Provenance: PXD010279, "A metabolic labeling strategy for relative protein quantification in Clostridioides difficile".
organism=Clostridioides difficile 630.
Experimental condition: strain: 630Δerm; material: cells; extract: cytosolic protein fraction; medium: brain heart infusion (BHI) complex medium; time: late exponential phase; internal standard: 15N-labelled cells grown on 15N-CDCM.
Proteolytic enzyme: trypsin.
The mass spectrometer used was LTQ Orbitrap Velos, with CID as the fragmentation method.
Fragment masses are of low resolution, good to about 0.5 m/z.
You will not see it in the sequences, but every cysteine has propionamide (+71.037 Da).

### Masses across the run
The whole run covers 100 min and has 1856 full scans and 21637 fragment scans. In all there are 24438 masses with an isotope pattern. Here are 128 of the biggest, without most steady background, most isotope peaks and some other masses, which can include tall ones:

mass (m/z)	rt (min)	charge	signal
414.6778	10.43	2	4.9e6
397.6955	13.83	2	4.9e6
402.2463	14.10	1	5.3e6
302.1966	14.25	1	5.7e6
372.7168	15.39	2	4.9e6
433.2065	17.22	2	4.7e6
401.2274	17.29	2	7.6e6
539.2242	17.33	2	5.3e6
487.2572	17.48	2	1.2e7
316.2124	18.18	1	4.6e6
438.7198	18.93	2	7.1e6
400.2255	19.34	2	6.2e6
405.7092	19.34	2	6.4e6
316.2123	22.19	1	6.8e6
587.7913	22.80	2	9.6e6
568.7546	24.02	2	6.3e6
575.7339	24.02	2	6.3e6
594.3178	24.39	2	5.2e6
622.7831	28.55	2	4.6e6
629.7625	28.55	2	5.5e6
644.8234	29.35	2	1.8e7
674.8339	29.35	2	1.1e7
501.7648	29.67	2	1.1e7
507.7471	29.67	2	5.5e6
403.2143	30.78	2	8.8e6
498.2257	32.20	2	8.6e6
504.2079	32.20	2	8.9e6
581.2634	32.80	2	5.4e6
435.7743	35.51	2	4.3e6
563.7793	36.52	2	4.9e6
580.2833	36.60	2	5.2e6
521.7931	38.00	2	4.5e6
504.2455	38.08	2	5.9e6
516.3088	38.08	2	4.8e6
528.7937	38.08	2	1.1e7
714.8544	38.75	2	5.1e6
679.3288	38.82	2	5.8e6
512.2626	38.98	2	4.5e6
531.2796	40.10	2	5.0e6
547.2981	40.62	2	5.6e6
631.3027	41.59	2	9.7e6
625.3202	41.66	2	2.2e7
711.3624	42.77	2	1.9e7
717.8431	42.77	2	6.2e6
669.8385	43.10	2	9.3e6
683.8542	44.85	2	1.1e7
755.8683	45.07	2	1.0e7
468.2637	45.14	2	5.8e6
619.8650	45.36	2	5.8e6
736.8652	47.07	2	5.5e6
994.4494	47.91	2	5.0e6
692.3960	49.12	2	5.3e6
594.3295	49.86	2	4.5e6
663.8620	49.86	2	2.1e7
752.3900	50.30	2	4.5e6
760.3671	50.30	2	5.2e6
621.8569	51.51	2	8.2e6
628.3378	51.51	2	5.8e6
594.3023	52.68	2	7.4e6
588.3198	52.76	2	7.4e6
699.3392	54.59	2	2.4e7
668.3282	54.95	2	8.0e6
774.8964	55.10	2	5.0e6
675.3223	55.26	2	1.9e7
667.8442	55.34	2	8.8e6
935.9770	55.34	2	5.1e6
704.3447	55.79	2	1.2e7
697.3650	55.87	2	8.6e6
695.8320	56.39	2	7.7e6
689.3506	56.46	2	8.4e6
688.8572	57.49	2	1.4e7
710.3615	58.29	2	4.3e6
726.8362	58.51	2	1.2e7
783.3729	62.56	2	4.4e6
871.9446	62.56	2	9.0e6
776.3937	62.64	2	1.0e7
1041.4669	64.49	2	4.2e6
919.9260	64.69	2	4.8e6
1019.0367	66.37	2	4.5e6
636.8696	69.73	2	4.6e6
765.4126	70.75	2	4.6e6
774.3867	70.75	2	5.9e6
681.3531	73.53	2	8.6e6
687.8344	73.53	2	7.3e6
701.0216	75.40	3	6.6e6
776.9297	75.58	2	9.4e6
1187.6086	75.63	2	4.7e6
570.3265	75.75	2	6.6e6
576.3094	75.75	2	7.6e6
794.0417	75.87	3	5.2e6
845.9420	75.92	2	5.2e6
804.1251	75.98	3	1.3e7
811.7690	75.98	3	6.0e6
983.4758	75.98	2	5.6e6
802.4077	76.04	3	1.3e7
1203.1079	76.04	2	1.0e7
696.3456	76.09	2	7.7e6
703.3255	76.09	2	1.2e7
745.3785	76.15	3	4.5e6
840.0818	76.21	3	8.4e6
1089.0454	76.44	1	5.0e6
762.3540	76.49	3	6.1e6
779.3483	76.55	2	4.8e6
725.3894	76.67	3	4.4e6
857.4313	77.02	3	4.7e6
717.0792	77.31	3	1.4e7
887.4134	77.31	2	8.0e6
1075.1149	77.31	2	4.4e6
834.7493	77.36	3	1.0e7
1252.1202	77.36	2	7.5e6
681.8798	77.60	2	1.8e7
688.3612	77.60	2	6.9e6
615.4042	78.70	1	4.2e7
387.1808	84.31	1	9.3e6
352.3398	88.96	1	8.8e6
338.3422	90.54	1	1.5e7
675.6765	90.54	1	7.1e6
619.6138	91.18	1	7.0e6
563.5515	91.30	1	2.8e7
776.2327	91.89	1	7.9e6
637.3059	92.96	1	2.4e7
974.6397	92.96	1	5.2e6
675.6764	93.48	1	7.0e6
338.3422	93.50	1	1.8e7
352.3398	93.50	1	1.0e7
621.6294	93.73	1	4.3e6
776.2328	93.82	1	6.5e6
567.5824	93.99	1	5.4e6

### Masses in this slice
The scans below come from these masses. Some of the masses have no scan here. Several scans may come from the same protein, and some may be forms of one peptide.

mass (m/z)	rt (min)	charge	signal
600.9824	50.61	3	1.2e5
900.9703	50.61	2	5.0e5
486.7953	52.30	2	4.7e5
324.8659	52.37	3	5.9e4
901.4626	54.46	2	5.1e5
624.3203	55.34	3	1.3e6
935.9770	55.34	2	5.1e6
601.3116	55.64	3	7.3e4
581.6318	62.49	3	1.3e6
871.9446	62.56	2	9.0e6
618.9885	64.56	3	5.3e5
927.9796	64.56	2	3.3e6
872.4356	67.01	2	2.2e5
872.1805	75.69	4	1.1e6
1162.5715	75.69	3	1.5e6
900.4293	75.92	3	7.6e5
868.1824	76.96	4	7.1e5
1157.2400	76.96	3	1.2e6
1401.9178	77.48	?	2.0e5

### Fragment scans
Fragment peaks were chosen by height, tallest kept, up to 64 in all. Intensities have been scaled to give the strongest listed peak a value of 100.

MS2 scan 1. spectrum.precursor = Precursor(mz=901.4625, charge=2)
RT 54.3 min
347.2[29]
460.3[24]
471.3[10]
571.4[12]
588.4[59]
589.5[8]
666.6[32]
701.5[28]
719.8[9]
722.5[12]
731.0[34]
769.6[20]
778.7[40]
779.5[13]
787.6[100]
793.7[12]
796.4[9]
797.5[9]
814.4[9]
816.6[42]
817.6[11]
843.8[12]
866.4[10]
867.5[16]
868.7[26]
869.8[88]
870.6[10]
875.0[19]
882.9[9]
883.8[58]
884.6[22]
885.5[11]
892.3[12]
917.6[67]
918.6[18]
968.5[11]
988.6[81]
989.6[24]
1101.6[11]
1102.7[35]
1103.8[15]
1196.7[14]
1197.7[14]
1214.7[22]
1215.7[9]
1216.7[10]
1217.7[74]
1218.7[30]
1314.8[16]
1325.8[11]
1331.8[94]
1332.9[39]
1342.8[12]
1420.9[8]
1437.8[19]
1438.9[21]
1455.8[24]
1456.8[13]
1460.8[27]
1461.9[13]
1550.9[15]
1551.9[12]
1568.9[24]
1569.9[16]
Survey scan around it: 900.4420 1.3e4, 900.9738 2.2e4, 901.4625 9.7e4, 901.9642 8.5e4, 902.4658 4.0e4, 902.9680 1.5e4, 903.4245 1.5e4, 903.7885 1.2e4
Peak identities: 347.2 -> y3 +ISK | 460.3 -> y4 +I | 588.4 -> y5 +Q | 701.5 -> y6 +I | 816.6 -> y7 +D | 917.6 -> y8 +T | 988.6 -> y9 +A | 1102.7 -> y10 +N | 1217.7 -> y11 +N[Deamidated] | 1331.8 -> y12 +N | 666.6 -> y12++ | 1460.8 -> y13 +E | 731.0 -> y13++ | 787.6 -> y14++ +L | 471.3 -> b4 | 814.4 -> b7 +NN[Deamidated]N | 1101.6 -> b10 +ATD | 1214.7 -> b11 +I | 1342.8 -> b12 +Q | 1455.8 -> b13 +I | 1568.9 -> b14 +I | 571.4 -> y5-NH3 | 778.7 -> y14-H2O++ | 796.4 -> b7-H2O | 867.5 -> b8-H2O | 968.5 -> b9-H2O | 1437.8 -> b13-H2O | 1550.9 -> b14-H2O | 589.5 -> y5 iso1 | 817.6 -> y7 iso1 | 918.6 -> y8 iso1 | 989.6 -> y9 iso1 | 1103.8 -> y10 iso1 | 1215.7 -> b11 iso1 | 1218.7 -> y11 iso1 | 1332.9 -> y12 iso1 | 1456.8 -> b13 iso1 | 1461.9 -> y13 iso1 | 1551.9 -> b14-H2O iso1 | 1569.9 -> b14 iso1
Sequence: EVLENN[Deamidated]NATDIQIISK (0.45) or EVLEN[Deamidated]NNATDIQIISK (0.35) or EVLENNN[Deamidated]ATDIQIISK (0.20)
The fragments leave the site open.
Source protein: Pyruvate kinase (pyk, Q180P2)

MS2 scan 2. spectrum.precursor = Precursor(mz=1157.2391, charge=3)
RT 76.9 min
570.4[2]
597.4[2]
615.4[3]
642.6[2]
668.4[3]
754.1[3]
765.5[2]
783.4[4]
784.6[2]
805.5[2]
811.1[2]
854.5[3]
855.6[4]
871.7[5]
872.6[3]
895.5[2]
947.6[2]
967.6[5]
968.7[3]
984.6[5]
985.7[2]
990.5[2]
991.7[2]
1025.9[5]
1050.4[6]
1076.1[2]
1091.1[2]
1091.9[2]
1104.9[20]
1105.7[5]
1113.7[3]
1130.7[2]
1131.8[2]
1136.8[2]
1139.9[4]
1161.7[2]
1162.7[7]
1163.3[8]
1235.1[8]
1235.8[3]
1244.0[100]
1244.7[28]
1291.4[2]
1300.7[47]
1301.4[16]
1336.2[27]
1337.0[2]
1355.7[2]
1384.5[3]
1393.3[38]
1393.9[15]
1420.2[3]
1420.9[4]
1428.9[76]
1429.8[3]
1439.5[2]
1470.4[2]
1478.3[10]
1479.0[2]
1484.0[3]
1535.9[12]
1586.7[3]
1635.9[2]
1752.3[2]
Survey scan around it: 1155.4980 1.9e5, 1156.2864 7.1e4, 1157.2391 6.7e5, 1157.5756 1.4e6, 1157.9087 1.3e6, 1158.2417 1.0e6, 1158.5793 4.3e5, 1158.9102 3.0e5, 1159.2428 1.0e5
Peak identities: 642.6 -> y6 | 754.1 -> y15++ | 1025.9 -> y20++ | 1104.9 -> y22++ +GT | 1244.0 -> y24++ +YD | 1336.2 -> y26++ +AI | 615.4 -> b6 | 871.7 -> b9 +ANA | 984.6 -> b10 +I | 1420.9 -> b14 | 1535.9 -> b15 +D | 1235.1 -> y24-H2O++ | 597.4 -> b6-H2O | 783.4 -> b8-NH3 | 854.5 -> b9-NH3 | 967.6 -> b10-NH3 | 1130.7 -> b11-NH3 | 1244.7 -> b12-H2O | 784.6 -> b8-NH3 iso1 | 872.6 -> b9 iso1 | 968.7 -> b10-NH3 iso1 | 985.7 -> b10 iso1
Sequence: AEVTDVANAIYDGTDAIMLSGETAAGKYPVEAVK (0.90)
Source protein: Pyruvate kinase (pyk, Q180P2)

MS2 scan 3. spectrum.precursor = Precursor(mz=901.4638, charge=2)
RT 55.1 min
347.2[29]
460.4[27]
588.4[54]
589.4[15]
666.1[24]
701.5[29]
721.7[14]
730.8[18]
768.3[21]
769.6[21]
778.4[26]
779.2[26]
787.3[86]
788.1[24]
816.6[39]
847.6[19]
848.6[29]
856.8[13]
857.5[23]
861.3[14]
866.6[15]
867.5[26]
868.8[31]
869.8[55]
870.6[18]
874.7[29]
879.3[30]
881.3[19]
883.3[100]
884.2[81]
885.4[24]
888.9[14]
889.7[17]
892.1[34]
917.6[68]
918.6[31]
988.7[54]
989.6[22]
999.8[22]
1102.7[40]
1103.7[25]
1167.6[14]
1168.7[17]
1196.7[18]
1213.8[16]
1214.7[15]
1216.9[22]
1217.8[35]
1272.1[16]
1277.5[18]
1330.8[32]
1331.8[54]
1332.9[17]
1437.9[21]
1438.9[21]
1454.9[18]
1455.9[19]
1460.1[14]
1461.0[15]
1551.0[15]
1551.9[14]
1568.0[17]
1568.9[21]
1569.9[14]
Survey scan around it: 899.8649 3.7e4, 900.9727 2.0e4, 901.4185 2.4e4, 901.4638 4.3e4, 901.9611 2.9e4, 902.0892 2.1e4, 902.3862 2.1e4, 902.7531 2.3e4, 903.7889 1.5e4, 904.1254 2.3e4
Peak identities: 347.2 -> y3 +ISK | 460.4 -> y4 +I | 588.4 -> y5 +Q | 701.5 -> y6 +I | 816.6 -> y7 +D | 917.6 -> y8 +T | 988.7 -> y9 +A | 1102.7 -> y10 +N | 1217.8 -> y11 +N[Deamidated] | 1331.8 -> y12 +N | 1455.9 -> b13 | 1568.9 -> b14 +I | 867.5 -> b8-H2O | 857.5 -> a8 | 892.1 -> precursor-H2O++ | 589.4 -> y5 iso1 | 918.6 -> y8 iso1 | 989.6 -> y9 iso1 | 1103.7 -> y10 iso1 | 1332.9 -> y12 iso1 | 1569.9 -> b14 iso1
Sequence: EVLENN[Deamidated]NATDIQIISK (0.55) or EVLEN[Deamidated]NNATDIQIISK (0.25) or EVLENNN[Deamidated]ATDIQIISK (0.15)
The fragments leave the site open.
Source protein: Pyruvate kinase (pyk, Q180P2)

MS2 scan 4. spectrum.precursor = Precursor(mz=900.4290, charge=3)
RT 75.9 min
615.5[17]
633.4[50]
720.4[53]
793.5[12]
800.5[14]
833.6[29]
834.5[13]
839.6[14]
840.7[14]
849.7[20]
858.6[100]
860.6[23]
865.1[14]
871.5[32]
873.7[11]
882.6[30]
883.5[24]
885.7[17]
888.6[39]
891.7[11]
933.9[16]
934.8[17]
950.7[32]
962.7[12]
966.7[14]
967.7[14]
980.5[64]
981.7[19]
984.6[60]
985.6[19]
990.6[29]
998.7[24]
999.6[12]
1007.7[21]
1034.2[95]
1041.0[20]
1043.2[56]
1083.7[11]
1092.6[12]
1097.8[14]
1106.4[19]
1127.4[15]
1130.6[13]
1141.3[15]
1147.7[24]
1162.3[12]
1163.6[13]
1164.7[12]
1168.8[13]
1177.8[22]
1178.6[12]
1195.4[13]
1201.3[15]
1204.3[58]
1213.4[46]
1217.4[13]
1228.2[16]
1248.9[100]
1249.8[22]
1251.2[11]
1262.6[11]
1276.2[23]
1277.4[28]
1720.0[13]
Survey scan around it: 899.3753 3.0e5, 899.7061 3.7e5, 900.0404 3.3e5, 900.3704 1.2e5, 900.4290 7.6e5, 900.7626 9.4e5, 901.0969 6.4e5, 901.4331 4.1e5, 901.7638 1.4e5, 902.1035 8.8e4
Relative to scan 2, this peptide measures about 770.43 Da lighter. Recurring here: scan 2's b6, b9 and b10. Moved by the same mass, divided by the ion's charge: that scan's y24++ to 858.6 (y17++ here), y26++ to 950.7 (y19++ here).
Peak identities: 633.4 -> y7 | 720.4 -> y8 +S | 833.6 -> y9 +L | 980.5 -> y10 +M[Oxidation] | 1164.7 -> y12 +AI | 858.6 -> y17++ | 950.7 -> y19++ +AI | 1007.7 -> y20++ +N | 1043.2 -> y21++ +A | 1092.6 -> y22++ +V | 615.5 -> b6 | 800.5 -> b8 +AN | 871.5 -> b9 +A | 984.6 -> b10 +I | 1147.7 -> b11 +Y | 1262.6 -> b12 +D | 1720.0 -> b17 | 860.6 -> b17++ | 933.9 -> b18++ +M[Oxidation] | 990.6 -> b19++ +L | 1034.2 -> b20++ +S | 1127.4 -> b22++ +GE | 1177.8 -> b23++ +T | 1213.4 -> b24++ +A | 1248.9 -> b25++ +A | 1277.4 -> b26++ +G | 998.7 -> y20-H2O++ | 1083.7 -> y22-H2O++ | 1130.6 -> b11-NH3 | 1168.8 -> b23-H2O++ | 1204.3 -> b24-H2O++ | 834.5 -> y9 iso1 | 981.7 -> y10 iso1 | 985.6 -> b10 iso1
Sequence: AEVTDVANAIYDGTDAIM[Oxidation]LSGETAAGK (0.99)
Source protein: Pyruvate kinase (pyk, Q180P2)

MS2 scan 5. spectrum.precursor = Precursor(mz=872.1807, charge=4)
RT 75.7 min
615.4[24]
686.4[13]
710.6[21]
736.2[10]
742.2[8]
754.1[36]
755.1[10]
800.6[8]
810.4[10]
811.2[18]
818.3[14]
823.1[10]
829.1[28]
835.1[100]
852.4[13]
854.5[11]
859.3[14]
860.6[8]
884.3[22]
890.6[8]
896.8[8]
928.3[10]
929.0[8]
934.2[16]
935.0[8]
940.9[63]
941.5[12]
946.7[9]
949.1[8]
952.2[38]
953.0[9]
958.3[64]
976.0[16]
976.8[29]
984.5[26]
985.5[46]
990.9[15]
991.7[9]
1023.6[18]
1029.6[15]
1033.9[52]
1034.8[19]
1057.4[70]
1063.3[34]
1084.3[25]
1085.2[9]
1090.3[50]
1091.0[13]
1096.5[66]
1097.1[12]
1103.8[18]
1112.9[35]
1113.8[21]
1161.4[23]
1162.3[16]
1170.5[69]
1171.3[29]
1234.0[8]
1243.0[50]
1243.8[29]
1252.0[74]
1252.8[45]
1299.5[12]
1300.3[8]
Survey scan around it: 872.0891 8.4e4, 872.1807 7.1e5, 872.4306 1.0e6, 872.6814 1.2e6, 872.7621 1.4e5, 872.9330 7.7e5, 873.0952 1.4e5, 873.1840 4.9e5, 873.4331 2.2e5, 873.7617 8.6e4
Relative to scan 2, this peptide measures about 16.00 Da heavier. Shared peaks include scan 2's b6, b10 and y15++. Moved by the same mass, divided by the ion's charge: that scan's y22++ to 1112.9, y24++ to 1252.0.
Peak identities: 754.1 -> y15++ | 884.3 -> y17++ +M[Oxidation]L | 940.9 -> y18++ +I | 976.0 -> y19++ +A | 1084.3 -> y21++ +TD | 1112.9 -> y22++ +G | 1170.5 -> y23++ +D | 1252.0 -> y24++ +Y | 835.1 -> y24+++ | 615.4 -> b6 | 686.4 -> b7 +A | 984.5 -> b10 +NAI | 860.6 -> b17++ | 934.2 -> b18++ or y27+++ | 1033.9 -> b20++ or y20++
Sequence: AEVTDVANAIYDGTDAIM[Oxidation]LSGETAAGKYPVEAVK (0.99)
Source protein: Pyruvate kinase (pyk, Q180P2)

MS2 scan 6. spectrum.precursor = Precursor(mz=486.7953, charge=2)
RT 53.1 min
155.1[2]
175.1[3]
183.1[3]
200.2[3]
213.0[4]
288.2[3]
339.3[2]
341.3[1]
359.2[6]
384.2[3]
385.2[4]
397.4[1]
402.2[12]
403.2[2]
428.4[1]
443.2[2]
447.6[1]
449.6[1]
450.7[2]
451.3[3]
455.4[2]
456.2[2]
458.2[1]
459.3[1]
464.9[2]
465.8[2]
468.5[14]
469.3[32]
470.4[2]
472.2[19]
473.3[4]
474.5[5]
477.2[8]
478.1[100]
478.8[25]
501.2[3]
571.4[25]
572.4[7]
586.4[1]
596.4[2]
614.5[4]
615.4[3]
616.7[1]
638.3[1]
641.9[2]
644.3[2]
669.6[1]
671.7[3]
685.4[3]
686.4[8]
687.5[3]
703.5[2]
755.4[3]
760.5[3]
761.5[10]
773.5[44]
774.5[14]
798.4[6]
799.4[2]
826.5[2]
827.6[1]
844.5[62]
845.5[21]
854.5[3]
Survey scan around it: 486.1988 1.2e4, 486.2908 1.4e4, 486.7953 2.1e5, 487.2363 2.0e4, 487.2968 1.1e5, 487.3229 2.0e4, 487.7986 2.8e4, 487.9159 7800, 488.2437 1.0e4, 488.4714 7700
Peak identities: 175.1 -> y1 +R | 288.2 -> y2 +I | 359.2 -> y3 +A | 472.2 -> y4 +L | 571.4 -> y5 +V | 686.4 -> y6 +D | 773.5 -> y7 +S | 844.5 -> y8 +A | 200.2 -> b2 +KA | 402.2 -> b4 +SD | 501.2 -> b5 +V | 614.5 -> b6 +L | 685.4 -> b7 +A | 798.4 -> b8 +I | 755.4 -> y7-H2O | 826.5 -> y8-H2O | 183.1 -> b2-NH3 | 384.2 -> b4-H2O | 385.2 -> b4-NH3 | 478.1 -> precursor-H2O++ | 478.8 -> precursor-NH3++ | 403.2 -> b4 iso1 | 572.4 -> y5 iso1 | 687.5 -> y6 iso1 | 774.5 -> y7 iso1 | 799.4 -> b8 iso1 | 827.6 -> y8-H2O iso1 | 845.5 -> y8 iso1
Sequence: KASDVLAIR (0.99)
Source protein: Pyruvate kinase (pyk, Q180P2)

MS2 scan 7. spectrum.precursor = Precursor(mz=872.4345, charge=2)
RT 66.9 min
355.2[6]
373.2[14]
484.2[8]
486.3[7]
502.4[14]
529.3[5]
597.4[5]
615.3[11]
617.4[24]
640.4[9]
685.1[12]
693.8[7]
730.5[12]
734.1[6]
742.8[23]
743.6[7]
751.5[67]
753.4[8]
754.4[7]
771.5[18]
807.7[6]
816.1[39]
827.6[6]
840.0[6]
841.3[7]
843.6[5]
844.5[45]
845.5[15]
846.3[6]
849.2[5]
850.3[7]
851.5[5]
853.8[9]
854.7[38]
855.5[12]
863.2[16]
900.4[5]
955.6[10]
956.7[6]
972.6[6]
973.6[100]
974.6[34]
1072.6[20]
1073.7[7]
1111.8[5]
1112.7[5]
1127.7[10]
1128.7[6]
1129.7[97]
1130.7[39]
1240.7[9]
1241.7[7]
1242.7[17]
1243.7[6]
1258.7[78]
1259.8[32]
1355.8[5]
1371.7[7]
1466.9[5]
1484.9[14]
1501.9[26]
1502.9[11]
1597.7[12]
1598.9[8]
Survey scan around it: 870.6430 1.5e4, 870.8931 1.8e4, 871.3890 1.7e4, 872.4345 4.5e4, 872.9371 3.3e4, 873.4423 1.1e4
Peak identities: 373.2 -> y3 +ILK | 502.4 -> y4 +E | 617.4 -> y5 +D | 730.5 -> y6 +L | 844.5 -> y7 +N | 973.6 -> y8 +E | 1072.6 -> y9 +V | 1129.7 -> y10 +G | 1258.7 -> y11 +E | 1501.9 -> y13 +N[Deamidated]Q | 751.5 -> y13++ | 816.1 -> y14++ +E | 486.3 -> b4 | 615.3 -> b5 +E | 771.5 -> b7 +GV | 900.4 -> b8 +E | 1127.7 -> b10 +NL | 1242.7 -> b11 +D | 1371.7 -> b12 +E | 1597.7 -> b14 +IL | 827.6 -> y7-NH3 | 955.6 -> y8-H2O | 1111.8 -> y10-H2O | 1112.7 -> y10-NH3 | 1240.7 -> y11-H2O | 685.1 -> y12-H2O++ | 597.4 -> b5-H2O | 753.4 -> b7-H2O | 1484.9 -> b13 or y13-NH3 | 845.5 -> y7 iso1 | 956.7 -> y8-H2O iso1 | 974.6 -> y8 iso1 | 1073.7 -> y9 iso1 | 1128.7 -> b10 iso1 | 1130.7 -> y10 iso1 | 1243.7 -> b11 iso1 | 1259.8 -> y11 iso1 | 1502.9 -> y13 iso1 | 1598.9 -> b14 iso1
Sequence: IEN[Deamidated]QEGVENLDEILK (0.95) or IENQ[Deamidated]EGVENLDEILK (0.05)
The fragments leave the site open.
Source protein: Pyruvate kinase (pyk, Q180P2)

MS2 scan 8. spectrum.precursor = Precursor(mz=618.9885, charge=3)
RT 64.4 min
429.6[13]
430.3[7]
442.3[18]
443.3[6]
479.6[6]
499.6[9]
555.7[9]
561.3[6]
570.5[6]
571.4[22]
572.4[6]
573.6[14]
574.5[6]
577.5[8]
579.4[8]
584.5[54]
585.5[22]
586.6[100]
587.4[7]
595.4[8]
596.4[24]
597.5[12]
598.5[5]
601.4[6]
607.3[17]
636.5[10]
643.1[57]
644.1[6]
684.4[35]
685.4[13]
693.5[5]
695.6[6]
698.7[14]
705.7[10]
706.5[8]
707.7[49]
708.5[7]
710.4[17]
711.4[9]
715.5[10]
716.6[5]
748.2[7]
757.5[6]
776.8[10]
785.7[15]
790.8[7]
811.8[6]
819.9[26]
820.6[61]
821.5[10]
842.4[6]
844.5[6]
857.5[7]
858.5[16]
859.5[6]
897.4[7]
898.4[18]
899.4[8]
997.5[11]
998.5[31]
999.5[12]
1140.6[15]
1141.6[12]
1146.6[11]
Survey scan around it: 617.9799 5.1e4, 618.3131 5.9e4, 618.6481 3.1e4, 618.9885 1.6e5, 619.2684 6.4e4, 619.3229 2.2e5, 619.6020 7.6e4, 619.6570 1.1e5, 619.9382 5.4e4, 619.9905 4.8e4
Peak identities: 584.5 -> y5 | 715.5 -> y6 +M | 844.5 -> y7 +E | 586.6 -> y10++ +PTE | 643.1 -> y11++ +I | 707.7 -> y12++ +E | 785.7 -> y14++ +GV | 442.3 -> b5 | 571.4 -> b6 +E | 684.4 -> b7 +I | 1140.6 -> b11 | 636.5 -> b12++ +M | 443.3 -> b5 iso1 | 572.4 -> b6 iso1 | 585.5 -> y5 iso1 | 685.4 -> b7 iso1 | 716.6 -> y6 iso1 | 1141.6 -> b11 iso1
Sequence: GDLGVEIPTEEMPIVQK (0.99)
Source protein: Pyruvate kinase (pyk, Q180P2)

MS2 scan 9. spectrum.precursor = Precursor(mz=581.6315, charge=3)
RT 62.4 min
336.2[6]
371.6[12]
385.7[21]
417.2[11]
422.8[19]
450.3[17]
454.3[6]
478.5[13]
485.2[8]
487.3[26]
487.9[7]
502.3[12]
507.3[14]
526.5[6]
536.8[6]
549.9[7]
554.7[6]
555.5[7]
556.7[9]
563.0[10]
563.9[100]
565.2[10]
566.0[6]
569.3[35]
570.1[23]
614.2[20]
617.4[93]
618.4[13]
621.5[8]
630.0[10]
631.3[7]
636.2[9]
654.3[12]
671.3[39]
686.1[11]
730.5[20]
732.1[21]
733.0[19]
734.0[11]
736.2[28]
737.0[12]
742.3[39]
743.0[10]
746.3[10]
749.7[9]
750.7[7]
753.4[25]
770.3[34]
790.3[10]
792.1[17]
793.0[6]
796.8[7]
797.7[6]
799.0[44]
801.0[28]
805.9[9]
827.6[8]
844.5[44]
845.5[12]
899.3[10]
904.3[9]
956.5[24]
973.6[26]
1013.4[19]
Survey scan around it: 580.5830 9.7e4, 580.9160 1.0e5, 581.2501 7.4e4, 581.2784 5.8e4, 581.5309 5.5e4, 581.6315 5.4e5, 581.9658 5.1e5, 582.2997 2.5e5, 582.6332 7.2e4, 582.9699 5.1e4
Against scan 7, this peptide measures about 0.98 Da lighter. Recurring here: scan 7's y4, y5, y6, y7 and y8.
Peak identities: 502.3 -> y4 | 617.4 -> y5 +D | 730.5 -> y6 +L | 844.5 -> y7 +N | 422.8 -> y7++ | 973.6 -> y8 +E | 487.3 -> y8++ | 536.8 -> y9++ +V | 630.0 -> y11++ +EG | 485.2 -> b4 | 614.2 -> b5 +E | 671.3 -> b6 +G | 336.2 -> b6++ | 770.3 -> b7 +V | 385.7 -> b7++ | 899.3 -> b8 +E | 450.3 -> b8++ | 1013.4 -> b9 +N | 507.3 -> b9++ | 563.9 -> b10++ +L | 686.1 -> b12++ +DE | 742.3 -> b13++ +I | 799.0 -> b14++ +L | 956.5 -> y8-NH3 | 654.3 -> b6-NH3 | 554.7 -> b10-H2O++ | 618.4 -> y5 iso1 | 845.5 -> y7 iso1
Sequence: IENQEGVENLDEILK (0.99)
Source protein: Pyruvate kinase (pyk, Q180P2)

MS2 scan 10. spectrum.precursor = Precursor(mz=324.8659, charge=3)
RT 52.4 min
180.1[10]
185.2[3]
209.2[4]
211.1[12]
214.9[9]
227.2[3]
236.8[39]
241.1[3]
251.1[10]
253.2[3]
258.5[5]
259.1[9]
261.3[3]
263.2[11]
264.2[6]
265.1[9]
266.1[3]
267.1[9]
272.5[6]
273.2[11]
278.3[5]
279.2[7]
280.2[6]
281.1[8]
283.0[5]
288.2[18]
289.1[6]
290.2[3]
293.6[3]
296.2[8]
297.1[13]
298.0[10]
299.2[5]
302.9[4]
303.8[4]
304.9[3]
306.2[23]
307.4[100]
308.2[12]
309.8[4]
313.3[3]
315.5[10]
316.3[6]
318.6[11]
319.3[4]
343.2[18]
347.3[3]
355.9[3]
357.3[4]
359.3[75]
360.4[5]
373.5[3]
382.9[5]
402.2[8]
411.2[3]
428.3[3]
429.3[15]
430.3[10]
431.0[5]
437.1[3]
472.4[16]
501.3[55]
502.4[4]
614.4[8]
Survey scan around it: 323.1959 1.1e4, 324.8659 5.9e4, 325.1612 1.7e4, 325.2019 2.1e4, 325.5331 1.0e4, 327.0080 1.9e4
The same neutral mass as scan 6, in a different charge state. The peaks in common include scan 6's b4, b5, b6, y2, y3 and y4.
Peak identities: 288.2 -> y2 +IR | 359.3 -> y3 +A | 180.1 -> y3++ | 472.4 -> y4 +L | 236.8 -> y4++ | 402.2 -> b4 | 501.3 -> b5 +V | 251.1 -> b5++ | 614.4 -> b6 +L | 307.4 -> b6++ | 343.2 -> b7++ +A | 259.1 -> a3 | 360.4 -> y3 iso1 | 502.4 -> b5 iso1
Sequence: KASDVLAIR (0.95)
Source protein: Pyruvate kinase (pyk, Q180P2)

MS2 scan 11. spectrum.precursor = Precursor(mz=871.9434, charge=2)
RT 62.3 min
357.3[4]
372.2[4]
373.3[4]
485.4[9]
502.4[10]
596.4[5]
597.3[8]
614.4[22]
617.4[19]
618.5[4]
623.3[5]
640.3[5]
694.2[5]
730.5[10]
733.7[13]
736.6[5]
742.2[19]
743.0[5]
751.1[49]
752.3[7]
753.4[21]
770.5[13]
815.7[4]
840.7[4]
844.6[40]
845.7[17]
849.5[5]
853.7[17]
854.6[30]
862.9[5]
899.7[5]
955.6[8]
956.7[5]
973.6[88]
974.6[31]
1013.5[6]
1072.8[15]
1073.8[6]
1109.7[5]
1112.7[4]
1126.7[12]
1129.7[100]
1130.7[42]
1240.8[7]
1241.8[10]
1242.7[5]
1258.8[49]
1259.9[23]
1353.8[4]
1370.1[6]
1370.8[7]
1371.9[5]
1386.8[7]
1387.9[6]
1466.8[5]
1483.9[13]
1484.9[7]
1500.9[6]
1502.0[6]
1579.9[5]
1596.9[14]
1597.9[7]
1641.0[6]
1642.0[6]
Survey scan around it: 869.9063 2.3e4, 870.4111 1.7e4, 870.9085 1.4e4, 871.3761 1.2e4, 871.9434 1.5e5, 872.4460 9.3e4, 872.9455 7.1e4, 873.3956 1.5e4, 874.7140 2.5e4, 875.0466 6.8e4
The same neutral mass as scan 9, in a different charge state and at about the same time. Recurring here: scan 9's b5, b7, b9, y4, y5, y6, y7 and y8.
Peak identities: 373.3 -> y3 +ILK | 502.4 -> y4 +E | 617.4 -> y5 +D | 730.5 -> y6 +L | 844.6 -> y7 +N | 973.6 -> y8 +E | 1072.8 -> y9 +V | 1129.7 -> y10 +G | 1258.8 -> y11 +E | 1386.8 -> y12 +Q | 694.2 -> y12++ | 1500.9 -> y13 +N | 751.1 -> y13++ | 815.7 -> y14++ +E | 357.3 -> b3 +IEN | 485.4 -> b4 +Q | 614.4 -> b5 +E | 770.5 -> b7 +GV | 1013.5 -> b9 +EN | 1126.7 -> b10 +L | 1370.8 -> b12 +DE | 1596.9 -> b14 +IL | 955.6 -> y8-H2O | 1112.7 -> y10-NH3 | 1240.8 -> y11-H2O | 742.2 -> y13-H2O++ | 596.4 -> b5-H2O | 597.3 -> b5-NH3 | 753.4 -> b7-NH3 | 1109.7 -> b10-NH3 | 1353.8 -> b12-NH3 | 1466.8 -> b13-NH3 | 1579.9 -> b14-NH3 | 1241.8 -> y11-NH3 or b11 | 1483.9 -> b13 or y13-NH3 | 618.5 -> y5 iso1 | 845.7 -> y7 iso1 | 974.6 -> y8 iso1 | 1073.8 -> y9 iso1 | 1130.7 -> y10 iso1 | 1259.9 -> y11 iso1 | 1371.9 -> b12 iso1 | 1387.9 -> y12 iso1 | 1502.0 -> y13 iso1 | 1597.9 -> b14 iso1
Sequence: IENQEGVENLDEILK (0.99)
Source protein: Pyruvate kinase (pyk, Q180P2)

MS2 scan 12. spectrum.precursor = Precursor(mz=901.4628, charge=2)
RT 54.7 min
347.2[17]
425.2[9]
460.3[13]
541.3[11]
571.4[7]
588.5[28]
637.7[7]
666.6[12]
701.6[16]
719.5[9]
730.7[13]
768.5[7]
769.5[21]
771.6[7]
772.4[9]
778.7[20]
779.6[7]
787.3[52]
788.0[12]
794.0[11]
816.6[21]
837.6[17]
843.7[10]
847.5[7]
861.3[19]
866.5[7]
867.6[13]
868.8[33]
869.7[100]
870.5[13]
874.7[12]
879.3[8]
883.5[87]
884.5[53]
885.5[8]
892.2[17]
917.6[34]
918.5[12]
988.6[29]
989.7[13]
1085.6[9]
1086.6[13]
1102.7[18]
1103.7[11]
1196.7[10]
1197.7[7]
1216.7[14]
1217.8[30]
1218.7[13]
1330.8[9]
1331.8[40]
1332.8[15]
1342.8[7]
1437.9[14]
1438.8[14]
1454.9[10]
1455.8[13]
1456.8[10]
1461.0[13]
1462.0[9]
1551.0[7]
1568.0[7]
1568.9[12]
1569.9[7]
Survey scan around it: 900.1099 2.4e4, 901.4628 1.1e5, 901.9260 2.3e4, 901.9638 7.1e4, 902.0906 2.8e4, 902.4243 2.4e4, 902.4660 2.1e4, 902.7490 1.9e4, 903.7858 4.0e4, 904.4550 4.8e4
Peak identities: 347.2 -> y3 +ISK | 460.3 -> y4 +I | 588.5 -> y5 +Q | 701.6 -> y6 +I | 816.6 -> y7 +D | 917.6 -> y8 +T | 988.6 -> y9 +A | 1102.7 -> y10 +N | 1216.7 -> y11 +N | 1331.8 -> y12 +N[Deamidated] | 666.6 -> y12++ | 787.3 -> y14++ +LE | 885.5 -> b8 | 1342.8 -> b12 | 1455.8 -> b13 +I | 1568.9 -> b14 +I | 571.4 -> y5-NH3 | 1085.6 -> y10-NH3 | 1196.7 -> b11-H2O | 1551.0 -> b14-H2O | 918.5 -> y8 iso1 | 989.7 -> y9 iso1 | 1103.7 -> y10 iso1 | 1332.8 -> y12 iso1 | 1456.8 -> b13 iso1 | 1569.9 -> b14 iso1
Sequence: EVLEN[Deamidated]NNATDIQIISK (0.40) or EVLENN[Deamidated]NATDIQIISK (0.35) or EVLENNN[Deamidated]ATDIQIISK (0.20)
The fragments leave the site open.
Source protein: Pyruvate kinase (pyk, Q180P2)

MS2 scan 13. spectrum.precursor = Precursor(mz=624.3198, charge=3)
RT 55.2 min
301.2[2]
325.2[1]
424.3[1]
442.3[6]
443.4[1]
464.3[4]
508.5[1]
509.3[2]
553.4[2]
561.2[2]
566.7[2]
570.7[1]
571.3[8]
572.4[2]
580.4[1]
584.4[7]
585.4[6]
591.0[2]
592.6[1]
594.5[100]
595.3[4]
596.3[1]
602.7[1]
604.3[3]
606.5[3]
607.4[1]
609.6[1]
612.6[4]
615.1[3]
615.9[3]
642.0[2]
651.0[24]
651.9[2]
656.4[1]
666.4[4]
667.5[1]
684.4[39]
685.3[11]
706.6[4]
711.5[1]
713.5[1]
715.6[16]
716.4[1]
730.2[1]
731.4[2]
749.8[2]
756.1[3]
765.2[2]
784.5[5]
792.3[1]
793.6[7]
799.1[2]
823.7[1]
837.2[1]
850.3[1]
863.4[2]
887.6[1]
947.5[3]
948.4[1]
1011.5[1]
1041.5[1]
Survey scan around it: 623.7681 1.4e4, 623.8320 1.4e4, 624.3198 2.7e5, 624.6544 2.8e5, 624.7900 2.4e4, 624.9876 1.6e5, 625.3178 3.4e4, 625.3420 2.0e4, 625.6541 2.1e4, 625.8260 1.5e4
Relative to scan 8, the neutral mass is about 15.99 Da heavier. Shared peaks include that scan's b5, b6, b7 and y5. Moved by the same mass, divided by the ion's charge: scan 8's y10++ to 594.5, y11++ to 651.0, y12++ to 715.6, y14++ to 793.6.
Peak identities: 584.4 -> y5 | 594.5 -> y10++ | 651.0 -> y11++ +I | 715.6 -> y12++ +E | 765.2 -> y13++ +V | 793.6 -> y14++ +G | 442.3 -> b5 | 571.3 -> b6 +E | 684.4 -> b7 +I | 642.0 -> y11-H2O++ | 706.6 -> y12-H2O++ | 784.5 -> y14-H2O++ | 666.4 -> b7-H2O | 443.4 -> b5 iso1 | 572.4 -> b6 iso1 | 667.5 -> b7-H2O iso1 | 685.3 -> b7 iso1
Sequence: GDLGVEIPTEEM[Oxidation]PIVQK (0.99)
Source protein: Pyruvate kinase (pyk, Q180P2)

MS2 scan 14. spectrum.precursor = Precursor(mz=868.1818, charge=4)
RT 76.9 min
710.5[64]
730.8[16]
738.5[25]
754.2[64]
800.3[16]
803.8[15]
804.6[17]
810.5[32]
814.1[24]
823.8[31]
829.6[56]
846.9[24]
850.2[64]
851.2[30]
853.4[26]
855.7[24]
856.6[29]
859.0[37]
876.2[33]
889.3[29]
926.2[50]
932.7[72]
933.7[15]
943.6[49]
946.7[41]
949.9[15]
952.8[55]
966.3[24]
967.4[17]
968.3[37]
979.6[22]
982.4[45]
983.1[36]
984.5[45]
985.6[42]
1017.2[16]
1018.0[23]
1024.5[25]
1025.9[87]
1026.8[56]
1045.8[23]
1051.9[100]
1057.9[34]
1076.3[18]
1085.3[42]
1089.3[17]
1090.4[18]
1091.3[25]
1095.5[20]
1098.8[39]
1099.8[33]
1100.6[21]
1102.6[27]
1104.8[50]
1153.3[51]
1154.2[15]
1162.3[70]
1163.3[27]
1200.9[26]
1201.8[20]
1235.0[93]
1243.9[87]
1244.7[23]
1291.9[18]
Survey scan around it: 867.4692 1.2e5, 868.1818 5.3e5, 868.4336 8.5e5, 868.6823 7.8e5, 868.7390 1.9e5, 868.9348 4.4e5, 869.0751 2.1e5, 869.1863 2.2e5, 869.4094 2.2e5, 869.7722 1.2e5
The same neutral mass as scan 2, in a different charge state and at about the same time. The peaks in common include scan 2's b10, y22++ and y24++.
Peak identities: 876.2 -> y17++ | 932.7 -> y18++ +I | 968.3 -> y19++ +A | 1076.3 -> y21++ +TD | 1104.8 -> y22++ +G | 1162.3 -> y23++ +D | 1243.9 -> y24++ +Y | 952.8 -> y28+++ | 800.3 -> b8 | 984.5 -> b10 +AI | 926.2 -> b18++ | 982.4 -> b19++ +L | 853.4 -> b9-H2O | 1025.9 -> b20++ or y20++
Sequence: AEVTDVANAIYDGTDAIMLSGETAAGKYPVEAVK (0.99)
Source protein: Pyruvate kinase (pyk, Q180P2)

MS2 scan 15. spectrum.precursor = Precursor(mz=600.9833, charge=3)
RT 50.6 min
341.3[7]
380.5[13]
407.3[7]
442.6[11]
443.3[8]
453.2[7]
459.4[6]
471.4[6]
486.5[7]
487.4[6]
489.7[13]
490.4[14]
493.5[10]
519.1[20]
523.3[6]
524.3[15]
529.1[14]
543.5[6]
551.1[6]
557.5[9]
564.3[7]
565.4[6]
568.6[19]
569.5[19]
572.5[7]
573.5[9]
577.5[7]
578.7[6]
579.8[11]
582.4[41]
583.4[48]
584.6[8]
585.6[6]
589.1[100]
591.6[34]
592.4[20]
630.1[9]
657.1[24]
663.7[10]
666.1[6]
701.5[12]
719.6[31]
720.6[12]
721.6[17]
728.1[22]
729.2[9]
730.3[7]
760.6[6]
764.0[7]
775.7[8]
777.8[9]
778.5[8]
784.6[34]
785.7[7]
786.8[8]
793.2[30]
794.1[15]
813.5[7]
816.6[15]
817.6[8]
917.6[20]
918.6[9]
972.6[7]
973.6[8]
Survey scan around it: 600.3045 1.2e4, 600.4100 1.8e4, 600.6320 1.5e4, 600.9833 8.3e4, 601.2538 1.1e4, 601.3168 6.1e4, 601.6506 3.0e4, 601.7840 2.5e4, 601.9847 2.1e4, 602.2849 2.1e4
Peak identities: 701.5 -> y6 | 816.6 -> y7 +D | 917.6 -> y8 +T | 459.4 -> y8++ | 666.1 -> y12++ | 471.4 -> b4 | 813.5 -> b7 +NNN | 493.5 -> b9++ +AT | 728.1 -> b13++ | 784.6 -> b14++ +I | 453.2 -> b4-H2O | 775.7 -> b14-H2O++ | 817.6 -> y7 iso1 | 918.6 -> y8 iso1
Sequence: EVLENNNATDIQIISK (0.99)
Source protein: Pyruvate kinase (pyk, Q180P2)

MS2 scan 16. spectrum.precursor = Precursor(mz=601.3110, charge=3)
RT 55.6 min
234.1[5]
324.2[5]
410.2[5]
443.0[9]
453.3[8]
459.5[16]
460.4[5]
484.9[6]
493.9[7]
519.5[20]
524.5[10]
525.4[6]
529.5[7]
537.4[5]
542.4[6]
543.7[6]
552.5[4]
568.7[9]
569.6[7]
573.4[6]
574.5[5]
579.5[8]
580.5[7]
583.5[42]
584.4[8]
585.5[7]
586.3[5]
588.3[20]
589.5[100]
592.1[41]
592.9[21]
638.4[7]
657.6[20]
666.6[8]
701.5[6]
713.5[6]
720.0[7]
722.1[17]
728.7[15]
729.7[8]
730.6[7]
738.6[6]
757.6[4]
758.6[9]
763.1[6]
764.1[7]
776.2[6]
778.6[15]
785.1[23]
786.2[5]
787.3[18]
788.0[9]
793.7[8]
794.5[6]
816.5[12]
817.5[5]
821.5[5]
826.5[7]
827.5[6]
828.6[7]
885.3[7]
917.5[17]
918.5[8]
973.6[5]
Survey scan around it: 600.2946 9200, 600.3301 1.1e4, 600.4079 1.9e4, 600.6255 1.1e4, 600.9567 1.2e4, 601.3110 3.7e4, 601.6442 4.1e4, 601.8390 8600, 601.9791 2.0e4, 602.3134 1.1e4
Peak identities: 234.1 -> y2 +SK | 588.3 -> y5 +QII | 701.5 -> y6 +I | 816.5 -> y7 +D | 917.5 -> y8 +T | 459.5 -> y8++ | 666.6 -> y12++ | 787.3 -> y14++ +LE | 885.3 -> b8 | 728.7 -> b13++ | 785.1 -> b14++ +I | 657.6 -> y12-H2O++ | 722.1 -> y13-H2O++ | 778.6 -> y14-H2O++ | 324.2 -> b3-H2O | 453.3 -> b4-H2O | 817.5 -> y7 iso1 | 918.5 -> y8 iso1
Sequence: EVLEN[Deamidated]NNATDIQIISK (0.50) or EVLENNN[Deamidated]ATDIQIISK (0.30) or EVLENN[Deamidated]NATDIQIISK (0.20)
The fragments leave the site open.
Source protein: Pyruvate kinase (pyk, Q180P2)

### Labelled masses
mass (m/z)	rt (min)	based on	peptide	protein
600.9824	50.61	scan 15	EVLENNNATDIQIISK	pyk
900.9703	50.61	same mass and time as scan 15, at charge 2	EVLENNNATDIQIISK	pyk
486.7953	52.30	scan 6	KASDVLAIR	pyk
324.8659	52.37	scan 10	KASDVLAIR	pyk
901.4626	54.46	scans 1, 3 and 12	EVLENN[Deamidated]NATDIQIISK (site uncertain)	pyk
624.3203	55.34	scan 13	GDLGVEIPTEEM[Oxidation]PIVQK	pyk
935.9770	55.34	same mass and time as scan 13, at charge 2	GDLGVEIPTEEM[Oxidation]PIVQK	pyk
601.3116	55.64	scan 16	EVLEN[Deamidated]NNATDIQIISK (site uncertain)	pyk
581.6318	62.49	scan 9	IENQEGVENLDEILK	pyk
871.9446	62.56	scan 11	IENQEGVENLDEILK	pyk
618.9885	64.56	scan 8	GDLGVEIPTEEMPIVQK	pyk
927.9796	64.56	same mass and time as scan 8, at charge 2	GDLGVEIPTEEMPIVQK	pyk
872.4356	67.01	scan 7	IEN[Deamidated]QEGVENLDEILK (site uncertain)	pyk
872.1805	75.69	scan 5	AEVTDVANAIYDGTDAIM[Oxidation]LSGETAAGKYPVEAVK	pyk
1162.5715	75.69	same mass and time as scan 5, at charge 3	AEVTDVANAIYDGTDAIM[Oxidation]LSGETAAGKYPVEAVK	pyk
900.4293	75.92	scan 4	AEVTDVANAIYDGTDAIM[Oxidation]LSGETAAGK	pyk
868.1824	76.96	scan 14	AEVTDVANAIYDGTDAIMLSGETAAGKYPVEAVK	pyk
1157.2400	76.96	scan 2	AEVTDVANAIYDGTDAIMLSGETAAGKYPVEAVK	pyk
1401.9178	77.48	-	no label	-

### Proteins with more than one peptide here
- Scans 1, 2, 3, 4, 5, 6, 7, 8, 9, 10, 11, 12, 13, 14, 15 and 16: 6 peptides of Pyruvate kinase (pyk, Q180P2). These scans cover residues 198-237, 247-263 and 295-328 of its 586 residues.